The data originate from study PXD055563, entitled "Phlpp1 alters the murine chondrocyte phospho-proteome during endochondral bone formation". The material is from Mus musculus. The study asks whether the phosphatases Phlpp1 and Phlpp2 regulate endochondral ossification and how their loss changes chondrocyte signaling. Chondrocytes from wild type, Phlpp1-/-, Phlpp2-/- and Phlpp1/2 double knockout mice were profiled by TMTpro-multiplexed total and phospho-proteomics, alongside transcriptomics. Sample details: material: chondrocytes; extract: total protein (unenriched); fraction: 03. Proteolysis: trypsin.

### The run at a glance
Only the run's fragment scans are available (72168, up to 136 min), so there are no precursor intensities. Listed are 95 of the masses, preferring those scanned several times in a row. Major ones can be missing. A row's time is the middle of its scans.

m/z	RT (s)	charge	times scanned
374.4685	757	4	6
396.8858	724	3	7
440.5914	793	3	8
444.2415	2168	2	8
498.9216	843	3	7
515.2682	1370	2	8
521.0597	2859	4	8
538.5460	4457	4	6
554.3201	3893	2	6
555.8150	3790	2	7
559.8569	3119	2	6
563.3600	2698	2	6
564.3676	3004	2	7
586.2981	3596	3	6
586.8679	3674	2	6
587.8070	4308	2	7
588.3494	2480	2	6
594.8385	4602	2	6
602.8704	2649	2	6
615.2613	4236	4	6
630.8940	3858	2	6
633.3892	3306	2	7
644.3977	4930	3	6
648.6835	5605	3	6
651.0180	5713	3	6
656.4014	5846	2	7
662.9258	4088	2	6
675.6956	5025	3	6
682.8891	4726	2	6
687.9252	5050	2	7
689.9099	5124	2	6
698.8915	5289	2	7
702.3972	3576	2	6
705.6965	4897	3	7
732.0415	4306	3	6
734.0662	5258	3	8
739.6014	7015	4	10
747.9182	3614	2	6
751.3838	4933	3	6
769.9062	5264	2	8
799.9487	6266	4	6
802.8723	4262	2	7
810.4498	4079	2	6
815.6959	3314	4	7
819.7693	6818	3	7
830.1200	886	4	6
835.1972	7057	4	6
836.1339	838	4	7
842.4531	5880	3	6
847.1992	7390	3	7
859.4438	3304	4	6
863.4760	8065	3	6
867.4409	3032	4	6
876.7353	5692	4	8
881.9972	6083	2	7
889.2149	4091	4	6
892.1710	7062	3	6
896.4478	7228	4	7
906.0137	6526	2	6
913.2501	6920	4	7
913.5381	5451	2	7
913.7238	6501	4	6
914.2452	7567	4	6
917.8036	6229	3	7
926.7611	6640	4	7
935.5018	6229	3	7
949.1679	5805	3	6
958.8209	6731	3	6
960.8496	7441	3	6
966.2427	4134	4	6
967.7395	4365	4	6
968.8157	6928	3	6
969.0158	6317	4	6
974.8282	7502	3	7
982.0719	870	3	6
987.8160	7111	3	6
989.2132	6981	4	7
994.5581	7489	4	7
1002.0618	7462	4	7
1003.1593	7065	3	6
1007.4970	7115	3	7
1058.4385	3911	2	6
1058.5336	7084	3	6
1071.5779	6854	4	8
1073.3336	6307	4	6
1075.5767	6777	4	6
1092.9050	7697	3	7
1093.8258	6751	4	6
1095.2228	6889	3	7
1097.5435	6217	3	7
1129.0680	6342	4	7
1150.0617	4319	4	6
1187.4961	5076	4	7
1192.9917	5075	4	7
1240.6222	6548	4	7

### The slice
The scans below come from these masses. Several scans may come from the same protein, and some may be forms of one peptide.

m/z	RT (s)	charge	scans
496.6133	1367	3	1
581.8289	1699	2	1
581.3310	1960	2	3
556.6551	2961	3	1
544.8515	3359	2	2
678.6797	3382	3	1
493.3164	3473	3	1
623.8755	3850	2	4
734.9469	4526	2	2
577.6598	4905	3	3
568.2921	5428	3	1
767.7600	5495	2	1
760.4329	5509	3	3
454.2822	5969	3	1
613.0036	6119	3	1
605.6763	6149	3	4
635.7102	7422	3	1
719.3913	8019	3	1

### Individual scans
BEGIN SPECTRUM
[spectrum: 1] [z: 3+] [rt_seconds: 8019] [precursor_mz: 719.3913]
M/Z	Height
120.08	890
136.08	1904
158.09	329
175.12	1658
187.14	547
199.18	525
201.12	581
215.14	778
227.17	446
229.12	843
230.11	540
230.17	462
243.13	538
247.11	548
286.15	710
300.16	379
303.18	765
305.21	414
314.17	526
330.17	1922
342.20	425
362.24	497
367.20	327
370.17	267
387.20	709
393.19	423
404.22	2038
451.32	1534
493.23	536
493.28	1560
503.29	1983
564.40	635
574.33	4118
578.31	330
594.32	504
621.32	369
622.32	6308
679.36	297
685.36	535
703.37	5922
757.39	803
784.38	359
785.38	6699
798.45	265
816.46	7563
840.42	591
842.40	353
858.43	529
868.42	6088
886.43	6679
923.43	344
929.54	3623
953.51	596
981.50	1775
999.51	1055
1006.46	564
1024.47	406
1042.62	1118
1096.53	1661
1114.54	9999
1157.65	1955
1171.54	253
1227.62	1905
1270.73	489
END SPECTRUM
Peak annotations: y1 (175.12) | y2 (303.18) | y3 (404.22) | y4 (503.29) | y5 (574.33) | y6 (703.37) | y7 (816.46) | y8 (929.54) | y9 (1042.62) | y10 (1157.65) | y11 (1270.73) | b1 (362.24) | b2 (493.28) | b3 (622.32) | b4 (785.38) | b5 (886.43) | b6 (999.51) | b7 (1114.54) | b8 (1227.62) | y1-NH3 (158.09) | y2-NH3 (286.15) | y3-NH3 (387.20) | y6-H2O (685.36) | y7-H2O (798.45) | b5-H2O (868.42) | b6-H2O (981.50) | b7-H2O (1096.53) | a3 (594.32) | a4 (757.39) | a5 (858.43) | int(TL-CO) (187.14) | int(LL-CO) (199.18) | int(VT) (201.12) | int(TL) (215.14) | int(LL) (227.17) | int(LD) (229.12) | int(TQ) (230.11) | int(LE) (243.13) | int(EAV) (300.16) | int(LEA) (314.17) | int(TLD) (330.17) | int(LDL) (342.20) | int(YTLD) (493.23) | Y immonium (136.08) | intact tag (305.21)
Best match: [+304.2071]-GMEYTLDLLLEAVTQR
Estimated confidence: secure

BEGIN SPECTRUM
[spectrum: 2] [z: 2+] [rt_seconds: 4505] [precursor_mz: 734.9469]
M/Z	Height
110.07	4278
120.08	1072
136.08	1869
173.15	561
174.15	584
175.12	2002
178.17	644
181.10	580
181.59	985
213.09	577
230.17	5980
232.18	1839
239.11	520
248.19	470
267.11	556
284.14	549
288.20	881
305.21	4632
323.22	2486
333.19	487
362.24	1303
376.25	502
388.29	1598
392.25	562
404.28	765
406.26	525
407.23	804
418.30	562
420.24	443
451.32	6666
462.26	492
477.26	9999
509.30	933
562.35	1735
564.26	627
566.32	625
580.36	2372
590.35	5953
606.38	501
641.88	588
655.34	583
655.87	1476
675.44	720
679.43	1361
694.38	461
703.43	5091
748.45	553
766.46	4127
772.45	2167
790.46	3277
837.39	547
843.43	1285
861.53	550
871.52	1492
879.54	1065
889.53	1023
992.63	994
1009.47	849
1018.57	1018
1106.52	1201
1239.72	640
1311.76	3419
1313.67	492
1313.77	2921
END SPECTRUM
Peak annotations: y1 (451.32) | y2 (580.36) | y3 (679.43) | y4 (766.46) | y5 (879.54) | y6 (992.63) | b1 (362.24) | b2 (477.26) | b3 (590.35) | b4 (703.43) | b5 (790.46) | b6 (889.53) | b7 (1018.57) | y4-H2O (748.45) | y5-H2O (861.53) | b5-H2O (772.45) | b6-H2O (871.52) | a3 (562.35) | a4 (675.44) | intact tag (305.21)
Best match: [+304.2071]-GDIISVEK[+304.2071]
Estimated confidence: secure

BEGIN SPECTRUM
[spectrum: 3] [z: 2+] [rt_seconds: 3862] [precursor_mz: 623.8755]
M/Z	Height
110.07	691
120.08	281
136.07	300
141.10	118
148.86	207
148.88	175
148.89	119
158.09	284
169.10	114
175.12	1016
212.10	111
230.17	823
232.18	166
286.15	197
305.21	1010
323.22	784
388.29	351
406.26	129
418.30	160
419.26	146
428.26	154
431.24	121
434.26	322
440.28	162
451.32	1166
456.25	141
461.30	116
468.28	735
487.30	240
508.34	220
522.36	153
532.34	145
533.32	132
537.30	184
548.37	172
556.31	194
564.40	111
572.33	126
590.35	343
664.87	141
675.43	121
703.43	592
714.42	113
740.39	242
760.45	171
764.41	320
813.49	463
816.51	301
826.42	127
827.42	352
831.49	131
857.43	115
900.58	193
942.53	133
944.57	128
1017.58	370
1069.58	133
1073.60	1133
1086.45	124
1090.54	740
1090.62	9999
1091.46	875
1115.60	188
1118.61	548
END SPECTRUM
Peak annotations: y1 (175.12) | y3 (431.24) | y6 (714.42) | y7 (813.49) | b1 (434.26) | b2 (533.32) | b3 (590.35) | b4 (703.43) | b5 (816.51) | b6 (944.57) | y1-NH3 (158.09) | y2-NH3 (286.15) | b3-H2O (572.33) | a1 (406.26) | a4 (675.43) | intact tag (305.21)
Best match: [+304.2071]-EVGLLQQR
Estimated confidence: probable

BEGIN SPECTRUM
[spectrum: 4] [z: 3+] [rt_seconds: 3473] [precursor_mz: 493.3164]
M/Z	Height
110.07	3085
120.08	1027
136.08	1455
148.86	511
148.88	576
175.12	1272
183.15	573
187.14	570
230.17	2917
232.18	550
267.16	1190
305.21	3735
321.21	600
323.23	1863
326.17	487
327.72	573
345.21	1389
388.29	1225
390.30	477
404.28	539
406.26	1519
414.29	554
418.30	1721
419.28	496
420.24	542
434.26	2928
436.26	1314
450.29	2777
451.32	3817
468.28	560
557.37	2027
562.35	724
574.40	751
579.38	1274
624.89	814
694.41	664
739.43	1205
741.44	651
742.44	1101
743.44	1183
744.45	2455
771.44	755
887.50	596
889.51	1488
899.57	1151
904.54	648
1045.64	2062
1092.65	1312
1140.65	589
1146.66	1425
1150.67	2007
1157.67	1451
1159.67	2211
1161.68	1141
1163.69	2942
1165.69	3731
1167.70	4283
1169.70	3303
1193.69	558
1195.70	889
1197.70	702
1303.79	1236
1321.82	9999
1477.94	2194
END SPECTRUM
Peak annotations: y1 (451.32) | y2 (579.38) | y3 (694.41) | y5 (904.54) | b1 (418.30) | b2 (574.40) | b5 (899.57) | b5++ (450.29) | y2-NH3 (562.35) | b2-NH3 (557.37) | b3-NH3++ (327.72) | a1 (390.30) | precursor (1477.94) | intact tag (305.21)
Best match: [+304.2071]-LRPLDQK[+304.2071]
Estimated confidence: secure

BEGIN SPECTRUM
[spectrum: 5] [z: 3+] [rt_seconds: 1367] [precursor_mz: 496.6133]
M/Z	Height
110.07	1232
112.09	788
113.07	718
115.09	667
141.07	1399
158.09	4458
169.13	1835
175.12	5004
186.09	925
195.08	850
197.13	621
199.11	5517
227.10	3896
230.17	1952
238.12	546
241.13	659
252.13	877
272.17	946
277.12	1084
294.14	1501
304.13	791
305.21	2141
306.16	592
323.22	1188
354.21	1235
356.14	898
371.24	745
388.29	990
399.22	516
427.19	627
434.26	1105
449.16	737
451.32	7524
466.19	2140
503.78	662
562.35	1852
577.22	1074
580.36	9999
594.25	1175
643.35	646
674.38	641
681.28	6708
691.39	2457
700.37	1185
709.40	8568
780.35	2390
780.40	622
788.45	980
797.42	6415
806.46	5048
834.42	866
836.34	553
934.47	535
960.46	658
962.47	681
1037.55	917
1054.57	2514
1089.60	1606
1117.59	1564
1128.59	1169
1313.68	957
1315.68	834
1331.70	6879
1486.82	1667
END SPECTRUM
Peak annotations: y1 (175.12) | y3 (371.24) | y6 (643.35) | y7 (700.37) | y8 (797.42) | y8++ (399.22) | y10 (1054.57) | b1 (434.26) | b8 (1117.59) | y1-NH3 (158.09) | y3-NH3 (354.21) | y8-NH3 (780.40) | y10-NH3 (1037.55) | b3-NH3 (674.38) | a8 (1089.60) | int(PGSGQ) (427.19) | R-NH3 immonium (112.09) | intact tag (305.21)
Best match: [+304.2071]-ETRPGSGQPVR
Estimated confidence: secure

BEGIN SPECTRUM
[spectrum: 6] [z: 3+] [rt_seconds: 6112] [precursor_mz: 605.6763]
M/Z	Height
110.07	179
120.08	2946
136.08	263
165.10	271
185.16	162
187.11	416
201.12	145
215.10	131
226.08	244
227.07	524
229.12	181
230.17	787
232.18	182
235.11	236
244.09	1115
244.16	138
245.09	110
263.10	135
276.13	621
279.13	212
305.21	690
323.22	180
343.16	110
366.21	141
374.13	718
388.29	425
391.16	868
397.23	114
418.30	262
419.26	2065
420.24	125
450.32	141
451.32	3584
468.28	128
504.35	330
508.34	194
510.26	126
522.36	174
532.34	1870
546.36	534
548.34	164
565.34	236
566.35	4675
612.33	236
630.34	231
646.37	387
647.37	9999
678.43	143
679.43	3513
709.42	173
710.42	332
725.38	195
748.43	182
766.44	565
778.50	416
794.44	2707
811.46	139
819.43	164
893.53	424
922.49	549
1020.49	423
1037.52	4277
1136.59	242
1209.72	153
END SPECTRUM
Peak annotations: y1 (451.32) | y2 (566.35) | y3 (679.43) | y4 (778.50) | y5 (893.53) | b1 (419.26) | b2 (532.34) | b3 (647.37) | b4 (794.44) | b5 (922.49) | b6 (1037.52) | b7 (1136.59) | y2-H2O (548.34) | b3-NH3 (630.34) | b6-NH3 (1020.49) | a2 (504.35) | a4 (766.44) | int(DV-CO) (187.11) | int(LD-CO) (201.12) | int(DV) (215.10) | int(LD) (229.12) | int(DF-CO) (235.11) | int(QD) (244.09) | int(DF) (263.10) | int(FQ) (276.13) | int(QDV) (343.16) | int(DFQ) (391.16) | F immonium (120.08) | intact tag (305.21)
Best match: [+304.2071]-NLDFQDVLDK[+304.2071]
Estimated confidence: secure

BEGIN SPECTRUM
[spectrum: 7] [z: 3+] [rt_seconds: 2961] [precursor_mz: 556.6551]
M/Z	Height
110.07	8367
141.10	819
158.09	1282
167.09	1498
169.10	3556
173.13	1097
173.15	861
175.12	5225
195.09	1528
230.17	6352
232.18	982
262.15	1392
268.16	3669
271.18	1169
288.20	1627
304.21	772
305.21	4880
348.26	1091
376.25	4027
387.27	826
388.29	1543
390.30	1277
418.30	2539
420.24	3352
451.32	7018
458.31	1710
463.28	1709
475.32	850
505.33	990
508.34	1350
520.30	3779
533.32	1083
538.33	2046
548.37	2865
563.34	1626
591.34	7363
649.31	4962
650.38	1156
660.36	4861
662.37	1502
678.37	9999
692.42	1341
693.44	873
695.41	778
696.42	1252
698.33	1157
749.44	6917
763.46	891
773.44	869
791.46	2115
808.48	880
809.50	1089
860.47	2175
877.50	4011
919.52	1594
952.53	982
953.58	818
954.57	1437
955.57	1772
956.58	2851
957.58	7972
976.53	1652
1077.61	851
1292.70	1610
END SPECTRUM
Peak annotations: y1 (175.12) | y2 (288.20) | y3 (387.27) | y4 (458.31) | y6 (692.42) | y7 (749.44) | y8 (877.50) | y10 (1077.61) | y13 (1292.70) | b1 (376.25) | b2 (463.28) | b3 (520.30) | b4 (591.34) | b5 (678.37) | b6 (791.46) | b7 (919.52) | b8 (976.53) | y1-NH3 (158.09) | y2-NH3 (271.18) | y5-NH3 (538.33) | y8-NH3 (860.47) | b5-H2O (660.36) | b6-H2O (773.44) | a1 (348.26) | a4 (563.34) | a5 (650.38) | a6 (763.46) | int(PA-CO) (141.10) | int(GH-CO) (167.09) | int(PA) (169.10) | int(GH) (195.09) | int(PAV) (268.16) | H immonium (110.07) | intact tag (305.21)
Best match: [+304.2071]-ASGASLQGHPAVLR
Estimated confidence: secure

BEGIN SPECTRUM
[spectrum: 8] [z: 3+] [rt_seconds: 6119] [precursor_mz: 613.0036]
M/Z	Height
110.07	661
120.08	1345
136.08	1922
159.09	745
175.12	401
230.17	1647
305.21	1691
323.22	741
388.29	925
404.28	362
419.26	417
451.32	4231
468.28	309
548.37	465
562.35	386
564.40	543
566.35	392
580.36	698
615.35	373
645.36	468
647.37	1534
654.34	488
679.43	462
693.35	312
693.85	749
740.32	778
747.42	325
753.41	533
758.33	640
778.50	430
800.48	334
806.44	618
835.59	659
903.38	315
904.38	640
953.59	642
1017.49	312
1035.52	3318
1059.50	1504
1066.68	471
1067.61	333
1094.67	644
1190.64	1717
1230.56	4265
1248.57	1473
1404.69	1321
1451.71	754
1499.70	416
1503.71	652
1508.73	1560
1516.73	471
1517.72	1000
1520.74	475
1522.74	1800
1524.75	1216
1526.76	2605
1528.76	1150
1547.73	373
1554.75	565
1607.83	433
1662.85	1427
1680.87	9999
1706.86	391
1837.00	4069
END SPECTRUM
Against scan 6, the neutral mass is about 21.98 Da heavier. Shared peaks include scan 6's b1, b3, y1, y2, y3 and y4. Moved by the same mass: scan 6's b6 to 1059.50.
Peak annotations: y1 (451.32) | y2 (566.35) | y3 (679.43) | y4 (778.50) | y7 (1190.64) | b1 (419.26) | b3 (647.37) | b6 (1059.50) | precursor (1837.00) | F immonium (120.08) | intact tag (305.21)
Best match: [+304.2071]-NLDFQDVLDK[+304.2071] and a sodium ion in place of a proton (+21.982 Da), position not fixed by the fragments
Estimated confidence: probable

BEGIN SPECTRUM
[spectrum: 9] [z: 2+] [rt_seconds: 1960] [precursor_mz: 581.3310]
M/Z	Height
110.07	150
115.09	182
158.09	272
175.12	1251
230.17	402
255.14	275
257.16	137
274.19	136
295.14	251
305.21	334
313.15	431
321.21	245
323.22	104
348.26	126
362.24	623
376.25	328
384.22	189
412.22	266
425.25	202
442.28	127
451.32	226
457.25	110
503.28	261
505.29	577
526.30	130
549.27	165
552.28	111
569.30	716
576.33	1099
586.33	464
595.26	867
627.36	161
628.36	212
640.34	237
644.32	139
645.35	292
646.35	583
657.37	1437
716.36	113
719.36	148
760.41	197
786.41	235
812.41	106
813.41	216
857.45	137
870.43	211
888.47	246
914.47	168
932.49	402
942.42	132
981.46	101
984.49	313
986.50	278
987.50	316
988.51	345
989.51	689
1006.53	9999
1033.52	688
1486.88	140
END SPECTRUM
Peak annotations: y1 (175.12) | y2 (274.19) | y5 (586.33) | y6 (657.37) | y7 (786.41) | b1 (376.25) | b2 (505.29) | b3 (576.33) | b5 (760.41) | b6 (888.47) | y1-NH3 (158.09) | y2-NH3 (257.16) | y5-NH3 (569.30) | y6-NH3 (640.34) | a1 (348.26) | int(PSQ-H2O) (295.14) | int(PSQ) (313.15) | int(PSQV) (412.22) | intact tag (305.21)
Best match: [+304.2071]-AEAPSQVR
Estimated confidence: secure

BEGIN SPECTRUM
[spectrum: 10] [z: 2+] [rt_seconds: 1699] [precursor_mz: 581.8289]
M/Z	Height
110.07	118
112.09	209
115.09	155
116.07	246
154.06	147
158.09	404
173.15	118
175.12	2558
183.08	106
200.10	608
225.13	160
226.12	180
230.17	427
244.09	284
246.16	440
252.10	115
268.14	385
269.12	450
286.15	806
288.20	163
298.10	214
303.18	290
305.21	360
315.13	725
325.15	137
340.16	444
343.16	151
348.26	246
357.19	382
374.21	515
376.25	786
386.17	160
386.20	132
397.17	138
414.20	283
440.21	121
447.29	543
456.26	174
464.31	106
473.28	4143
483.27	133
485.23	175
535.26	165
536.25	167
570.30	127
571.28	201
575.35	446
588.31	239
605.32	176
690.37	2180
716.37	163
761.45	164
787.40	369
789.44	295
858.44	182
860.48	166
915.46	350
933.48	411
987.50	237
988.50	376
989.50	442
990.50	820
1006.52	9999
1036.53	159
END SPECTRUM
Peak annotations: y1 (175.12) | y2 (303.18) | y3 (374.21) | y4 (473.28) | y5 (588.31) | y6 (716.37) | y7 (787.40) | b1 (376.25) | b2 (447.29) | b3 (575.35) | b4 (690.37) | b5 (789.44) | b6 (860.48) | y1-NH3 (158.09) | y2-NH3 (286.15) | y3-NH3 (357.19) | y4-NH3 (456.26) | y5-H2O (570.30) | y5-NH3 (571.28) | a1 (348.26) | a5 (761.45) | int(AQ) (200.10) | int(QD) (244.09) | int(AQD) (315.13) | int(QDV) (343.16) | int(AQDV) (414.20) | R-NH3 immonium (112.09) | intact tag (305.21)
Best match: [+304.2071]-AAQDVAQR
Estimated confidence: secure

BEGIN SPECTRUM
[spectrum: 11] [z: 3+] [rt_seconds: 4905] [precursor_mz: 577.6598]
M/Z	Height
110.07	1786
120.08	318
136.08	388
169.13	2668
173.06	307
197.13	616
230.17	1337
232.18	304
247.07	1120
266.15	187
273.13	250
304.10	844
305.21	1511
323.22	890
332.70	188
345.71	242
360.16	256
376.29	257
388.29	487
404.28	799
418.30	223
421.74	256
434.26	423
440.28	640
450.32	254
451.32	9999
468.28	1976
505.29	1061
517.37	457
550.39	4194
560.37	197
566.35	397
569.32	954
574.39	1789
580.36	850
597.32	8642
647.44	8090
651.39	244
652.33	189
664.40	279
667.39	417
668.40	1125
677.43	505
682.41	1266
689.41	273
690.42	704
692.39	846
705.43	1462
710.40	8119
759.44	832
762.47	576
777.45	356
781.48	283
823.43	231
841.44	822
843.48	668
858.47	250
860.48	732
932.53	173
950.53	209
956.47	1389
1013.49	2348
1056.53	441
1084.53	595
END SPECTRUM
Peak annotations: y1 (451.32) | y2 (550.39) | y3 (647.44) | b1 (468.28) | b2 (597.32) | b3 (710.40) | b4 (841.44) | b5 (956.47) | b6 (1013.49) | b7 (1084.53) | b3-H2O (692.39) | b4-H2O (823.43) | a1 (440.28) | a2 (569.32) | a3 (682.41) | a7 (1056.53) | int(PV-CO) (169.13) | int(DG) (173.06) | int(PV) (197.13) | int(MD) (247.07) | int(MDG) (304.10) | int(IMD) (360.16) | Y immonium (136.08) | intact tag (305.21)
Best match: [+304.2071]-YEIMDGAPVK[+304.2071]
Estimated confidence: secure

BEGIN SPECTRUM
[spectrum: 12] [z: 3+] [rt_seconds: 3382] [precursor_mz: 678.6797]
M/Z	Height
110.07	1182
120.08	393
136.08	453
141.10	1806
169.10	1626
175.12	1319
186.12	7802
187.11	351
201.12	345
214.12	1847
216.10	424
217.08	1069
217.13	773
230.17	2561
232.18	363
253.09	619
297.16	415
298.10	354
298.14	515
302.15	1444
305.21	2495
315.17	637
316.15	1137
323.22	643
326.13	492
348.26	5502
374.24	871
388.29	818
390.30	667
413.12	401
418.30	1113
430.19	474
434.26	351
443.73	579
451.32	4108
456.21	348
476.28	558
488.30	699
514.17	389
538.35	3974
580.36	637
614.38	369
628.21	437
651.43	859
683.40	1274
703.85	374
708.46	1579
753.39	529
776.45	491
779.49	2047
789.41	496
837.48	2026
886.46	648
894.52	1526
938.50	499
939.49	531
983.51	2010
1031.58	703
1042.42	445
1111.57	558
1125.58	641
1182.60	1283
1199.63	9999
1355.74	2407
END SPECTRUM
Peak annotations: y1 (451.32) | y2 (538.35) | y3 (651.43) | y4 (708.46) | y5 (779.49) | y6 (894.52) | y7 (1031.58) | y10++ (703.85) | y11++ (753.39) | b2 (214.12) | b3 (315.17) | b4 (430.19) | b3-H2O (297.16) | b3-NH3 (298.14) | a2 (186.12) | int(VTD) (316.15) | int(C[+57.0215]HD) (413.12) | int(TC[+57.0215]HD) (514.17) | H immonium (110.07) | intact tag (305.21)
Best match: NVTDVVNTC[+57.0215]HDAGISK[+304.2071]
Estimated confidence: secure

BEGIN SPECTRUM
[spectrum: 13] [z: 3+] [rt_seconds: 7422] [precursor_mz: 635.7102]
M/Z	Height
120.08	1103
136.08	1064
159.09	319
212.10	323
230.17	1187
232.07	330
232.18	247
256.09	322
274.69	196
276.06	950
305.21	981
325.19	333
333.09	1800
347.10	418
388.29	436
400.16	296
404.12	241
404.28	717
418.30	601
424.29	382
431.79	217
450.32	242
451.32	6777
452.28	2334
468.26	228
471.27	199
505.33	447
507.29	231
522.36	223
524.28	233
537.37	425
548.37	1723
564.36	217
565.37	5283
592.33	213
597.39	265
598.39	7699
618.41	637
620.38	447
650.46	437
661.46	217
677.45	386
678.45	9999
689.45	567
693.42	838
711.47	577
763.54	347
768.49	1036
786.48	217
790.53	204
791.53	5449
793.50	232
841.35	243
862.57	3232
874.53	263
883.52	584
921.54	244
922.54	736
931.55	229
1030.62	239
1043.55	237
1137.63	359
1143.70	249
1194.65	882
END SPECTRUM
Peak annotations: y1 (451.32) | y2 (598.39) | y3 (711.47) | y4 (768.49) | y5 (883.52) | y6 (1043.55) | b1 (452.28) | b2 (565.37) | b3 (678.45) | b4 (791.53) | b5 (862.57) | b7 (1137.63) | b8 (1194.65) | a1 (424.29) | a2 (537.37) | a3 (650.46) | a4 (763.54) | int(AC[+57.0215]) (232.07) | int(C[+57.0215]D) (276.06) | int(C[+57.0215]DG) (333.09) | int(AC[+57.0215]D) (347.10) | int(AC[+57.0215]DG) (404.12) | F immonium (120.08) | intact tag (305.21)
Best match: [+304.2071]-FILLAC[+57.0215]DGLFK[+304.2071]
Estimated confidence: secure

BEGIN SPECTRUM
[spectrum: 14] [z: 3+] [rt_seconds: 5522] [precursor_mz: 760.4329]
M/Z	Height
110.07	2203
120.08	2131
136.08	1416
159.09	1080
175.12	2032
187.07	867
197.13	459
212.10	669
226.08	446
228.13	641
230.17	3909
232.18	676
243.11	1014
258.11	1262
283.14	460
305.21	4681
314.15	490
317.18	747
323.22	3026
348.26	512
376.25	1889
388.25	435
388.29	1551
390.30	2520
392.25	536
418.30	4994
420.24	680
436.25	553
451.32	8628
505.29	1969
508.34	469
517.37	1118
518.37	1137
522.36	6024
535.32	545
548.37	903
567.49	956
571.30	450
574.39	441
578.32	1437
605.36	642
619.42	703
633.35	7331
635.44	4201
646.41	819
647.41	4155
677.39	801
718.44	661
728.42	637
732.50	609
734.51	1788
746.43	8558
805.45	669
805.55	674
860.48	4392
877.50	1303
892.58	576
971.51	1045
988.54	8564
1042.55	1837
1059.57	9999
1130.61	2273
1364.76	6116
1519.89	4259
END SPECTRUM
Peak annotations: y1 (451.32) | y2 (522.36) | y3 (635.44) | y4 (734.51) | y5 (805.55) | y6 (892.58) | b1 (376.25) | b2 (505.29) | b3 (633.35) | b4 (746.43) | b5 (860.48) | b6 (988.54) | b7 (1059.57) | b8 (1130.61) | b4-H2O (728.42) | b6-NH3 (971.51) | b7-NH3 (1042.55) | a1 (348.26) | a3 (605.36) | a4 (718.44) | int(GE) (187.07) | int(IN) (228.13) | int(NQ) (243.11) | int(EQ) (258.11) | int(NQA) (314.15) | intact tag (305.21)
Best match: [+304.2071]-AEQINQAAGEASAVLAK[+304.2071]
Estimated confidence: secure

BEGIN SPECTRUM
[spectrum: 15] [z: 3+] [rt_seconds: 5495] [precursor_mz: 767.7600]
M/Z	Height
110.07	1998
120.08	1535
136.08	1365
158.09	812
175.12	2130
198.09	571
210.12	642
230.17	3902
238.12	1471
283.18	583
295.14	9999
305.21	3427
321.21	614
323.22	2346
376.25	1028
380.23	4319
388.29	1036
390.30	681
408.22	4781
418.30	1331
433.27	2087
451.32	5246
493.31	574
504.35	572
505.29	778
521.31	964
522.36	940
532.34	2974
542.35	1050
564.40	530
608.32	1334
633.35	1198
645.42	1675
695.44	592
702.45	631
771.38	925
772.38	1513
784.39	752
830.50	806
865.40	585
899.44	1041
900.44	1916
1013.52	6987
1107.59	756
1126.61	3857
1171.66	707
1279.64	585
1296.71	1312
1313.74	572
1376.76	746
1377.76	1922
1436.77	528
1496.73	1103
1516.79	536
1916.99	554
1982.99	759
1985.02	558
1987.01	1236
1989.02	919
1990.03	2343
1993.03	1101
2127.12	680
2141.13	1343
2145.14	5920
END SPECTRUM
Peak annotations: y1 (451.32) | y2 (522.36) | y9 (1171.66) | y11 (1313.74) | b1 (376.25) | b2 (505.29) | b3 (633.35) | b12 (1496.73) | y2-H2O (504.35) | y11-NH3 (1296.71) | intact tag (305.21)
Best match: [+304.2071]-AEQINQAAGEASAVLAK[+304.2071] with a sodium ion in place of a proton (+21.982 Da) (unlocalised)
Estimated confidence: uncertain

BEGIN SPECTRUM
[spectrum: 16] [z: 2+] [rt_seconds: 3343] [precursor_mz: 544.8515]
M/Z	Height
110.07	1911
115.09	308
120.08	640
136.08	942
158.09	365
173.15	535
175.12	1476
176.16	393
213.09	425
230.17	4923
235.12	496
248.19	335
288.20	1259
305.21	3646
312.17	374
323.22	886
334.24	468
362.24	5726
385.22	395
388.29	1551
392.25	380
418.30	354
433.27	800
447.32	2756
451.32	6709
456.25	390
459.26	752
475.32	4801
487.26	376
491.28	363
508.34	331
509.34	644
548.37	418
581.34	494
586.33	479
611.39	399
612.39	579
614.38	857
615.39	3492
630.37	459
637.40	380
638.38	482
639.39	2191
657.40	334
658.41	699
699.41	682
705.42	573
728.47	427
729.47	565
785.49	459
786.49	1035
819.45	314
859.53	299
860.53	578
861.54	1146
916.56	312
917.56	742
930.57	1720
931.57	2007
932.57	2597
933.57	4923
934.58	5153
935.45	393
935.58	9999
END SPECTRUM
Peak annotations: no ion series assigned
Best match: not identified

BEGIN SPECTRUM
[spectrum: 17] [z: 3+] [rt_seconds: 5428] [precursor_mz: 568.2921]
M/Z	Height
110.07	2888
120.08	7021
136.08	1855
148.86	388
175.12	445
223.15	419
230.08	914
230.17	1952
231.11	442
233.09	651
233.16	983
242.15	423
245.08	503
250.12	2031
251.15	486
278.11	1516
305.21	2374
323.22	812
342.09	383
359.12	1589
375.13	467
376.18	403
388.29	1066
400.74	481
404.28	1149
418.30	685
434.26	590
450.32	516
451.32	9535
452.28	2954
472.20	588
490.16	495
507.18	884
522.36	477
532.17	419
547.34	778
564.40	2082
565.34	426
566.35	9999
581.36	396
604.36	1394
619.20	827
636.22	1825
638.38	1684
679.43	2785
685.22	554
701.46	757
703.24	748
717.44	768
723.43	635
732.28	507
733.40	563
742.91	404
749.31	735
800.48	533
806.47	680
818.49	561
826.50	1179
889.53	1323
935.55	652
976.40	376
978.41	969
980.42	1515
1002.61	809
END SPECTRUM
Peak annotations: y1 (451.32) | y2 (566.35) | y3 (679.43) | y4 (826.50) | b2 (278.11) | b4 (507.18) | b5 (636.22) | b6 (749.31) | b3-NH3 (375.13) | b4-NH3 (490.16) | b5-NH3 (619.20) | b6-NH3 (732.28) | a2 (250.12) | int(ND) (230.08) | int(LQ) (242.15) | int(DE) (245.08) | int(NDE) (359.12) | int(FLD) (376.18) | int(NDEL) (472.20) | F immonium (120.08) | Y immonium (136.08) | intact tag (305.21)
Best match: NYNDELQFLDK[+304.2071]
Estimated confidence: secure

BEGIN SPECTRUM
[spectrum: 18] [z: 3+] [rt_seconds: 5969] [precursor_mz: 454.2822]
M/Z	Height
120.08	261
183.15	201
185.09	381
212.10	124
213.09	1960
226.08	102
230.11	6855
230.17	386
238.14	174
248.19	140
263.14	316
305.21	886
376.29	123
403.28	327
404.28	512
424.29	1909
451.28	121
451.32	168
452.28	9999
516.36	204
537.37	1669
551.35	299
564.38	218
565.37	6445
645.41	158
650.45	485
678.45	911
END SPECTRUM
Peak annotations: no ion series assigned
Best match: unidentified

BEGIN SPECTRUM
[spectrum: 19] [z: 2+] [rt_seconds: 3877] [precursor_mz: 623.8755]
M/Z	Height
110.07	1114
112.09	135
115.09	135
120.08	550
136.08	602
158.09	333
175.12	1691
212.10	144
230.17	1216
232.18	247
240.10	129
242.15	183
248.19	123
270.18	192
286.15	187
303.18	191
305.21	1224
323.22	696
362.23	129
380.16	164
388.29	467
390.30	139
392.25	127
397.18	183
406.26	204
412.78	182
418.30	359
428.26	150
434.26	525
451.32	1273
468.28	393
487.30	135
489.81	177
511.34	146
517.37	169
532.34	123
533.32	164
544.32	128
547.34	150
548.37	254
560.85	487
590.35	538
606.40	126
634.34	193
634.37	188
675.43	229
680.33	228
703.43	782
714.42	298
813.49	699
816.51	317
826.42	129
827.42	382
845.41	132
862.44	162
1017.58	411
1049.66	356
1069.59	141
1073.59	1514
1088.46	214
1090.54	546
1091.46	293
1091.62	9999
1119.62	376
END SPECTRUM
Same precursor as scan 3 and at about the same time. Shared peaks include scan 3's b1, b2, b3, b4, b5, y1, y6 and y7.
Peak annotations: y1 (175.12) | y2 (303.18) | y4 (544.32) | y6 (714.42) | y7 (813.49) | b1 (434.26) | b2 (533.32) | b3 (590.35) | b4 (703.43) | b5 (816.51) | y1-NH3 (158.09) | y2-NH3 (286.15) | a1 (406.26) | a4 (675.43) | R-NH3 immonium (112.09) | intact tag (305.21)
Best match: [+304.2071]-EVGLLQQR
Estimated confidence: secure

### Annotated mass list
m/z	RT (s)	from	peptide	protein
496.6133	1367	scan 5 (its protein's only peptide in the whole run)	[+304.2071]-ETRPGSGQPVR	Abhd14b (rests on one peptide)
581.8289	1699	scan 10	[+304.2071]-AAQDVAQR	Rps14
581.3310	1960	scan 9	[+304.2071]-AEAPSQVR	Hexosyltransferase (Q80TE1)
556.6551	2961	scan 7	[+304.2071]-ASGASLQGHPAVLR	Ngdn
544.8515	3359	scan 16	unassigned	-
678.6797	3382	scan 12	NVTDVVNTC[+57.0215]HDAGISK[+304.2071]	Rtcb
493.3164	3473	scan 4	[+304.2071]-LRPLDQK[+304.2071]	Ngdn
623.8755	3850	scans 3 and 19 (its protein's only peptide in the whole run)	[+304.2071]-EVGLLQQR	Ccpg1 (rests on one peptide)
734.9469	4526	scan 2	[+304.2071]-GDIISVEK[+304.2071]	Ilkap
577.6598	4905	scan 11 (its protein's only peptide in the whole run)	[+304.2071]-YEIMDGAPVK[+304.2071]	Vps26a (rests on one peptide)
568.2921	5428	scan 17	NYNDELQFLDK[+304.2071]	Rtcb
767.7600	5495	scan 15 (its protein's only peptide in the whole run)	[+304.2071]-AEQINQAAGEASAVLAK[+304.2071] plus a sodium ion in place of a proton (+21.982 Da), site not determined (only a guess)	Stoml2, if the peptide is right (rests on one peptide)
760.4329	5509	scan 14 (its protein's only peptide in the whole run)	[+304.2071]-AEQINQAAGEASAVLAK[+304.2071]	Stoml2 (rests on one peptide)
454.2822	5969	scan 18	unassigned	-
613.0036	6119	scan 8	[+304.2071]-NLDFQDVLDK[+304.2071] with a sodium ion in place of a proton (+21.982 Da) (unlocalised)	Rtcb
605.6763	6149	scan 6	[+304.2071]-NLDFQDVLDK[+304.2071]	Rtcb
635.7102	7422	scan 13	[+304.2071]-FILLAC[+57.0215]DGLFK[+304.2071]	Ilkap
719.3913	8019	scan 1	[+304.2071]-GMEYTLDLLLEAVTQR	Hexosyltransferase (Q80TE1)

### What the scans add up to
- Scans 1 and 9: 2 peptides of Hexosyltransferase (mKIAA1402, Q80TE1). These scans cover residues 456-471 and 582-589 of its 783 residues.
- Scans 2 and 13: 2 peptides of Integrin-linked kinase-associated serine/threonine phosphatase 2C (Ilkap, Q8R0F6). These scans cover residues 178-185 and 320-330 of its 392 residues.
- Scans 4 and 7: 2 peptides of Neuroguidin (Ngdn, Q9DB96). These scans cover residues 75-88 and 99-105 of its 315 residues.
- Scans 6, 8, 12 and 17: 3 peptides of RNA-splicing ligase RtcB homolog (Rtcb, Q99LF4). These scans cover residues 4-14, 442-451 and 477-492 of its 505 residues.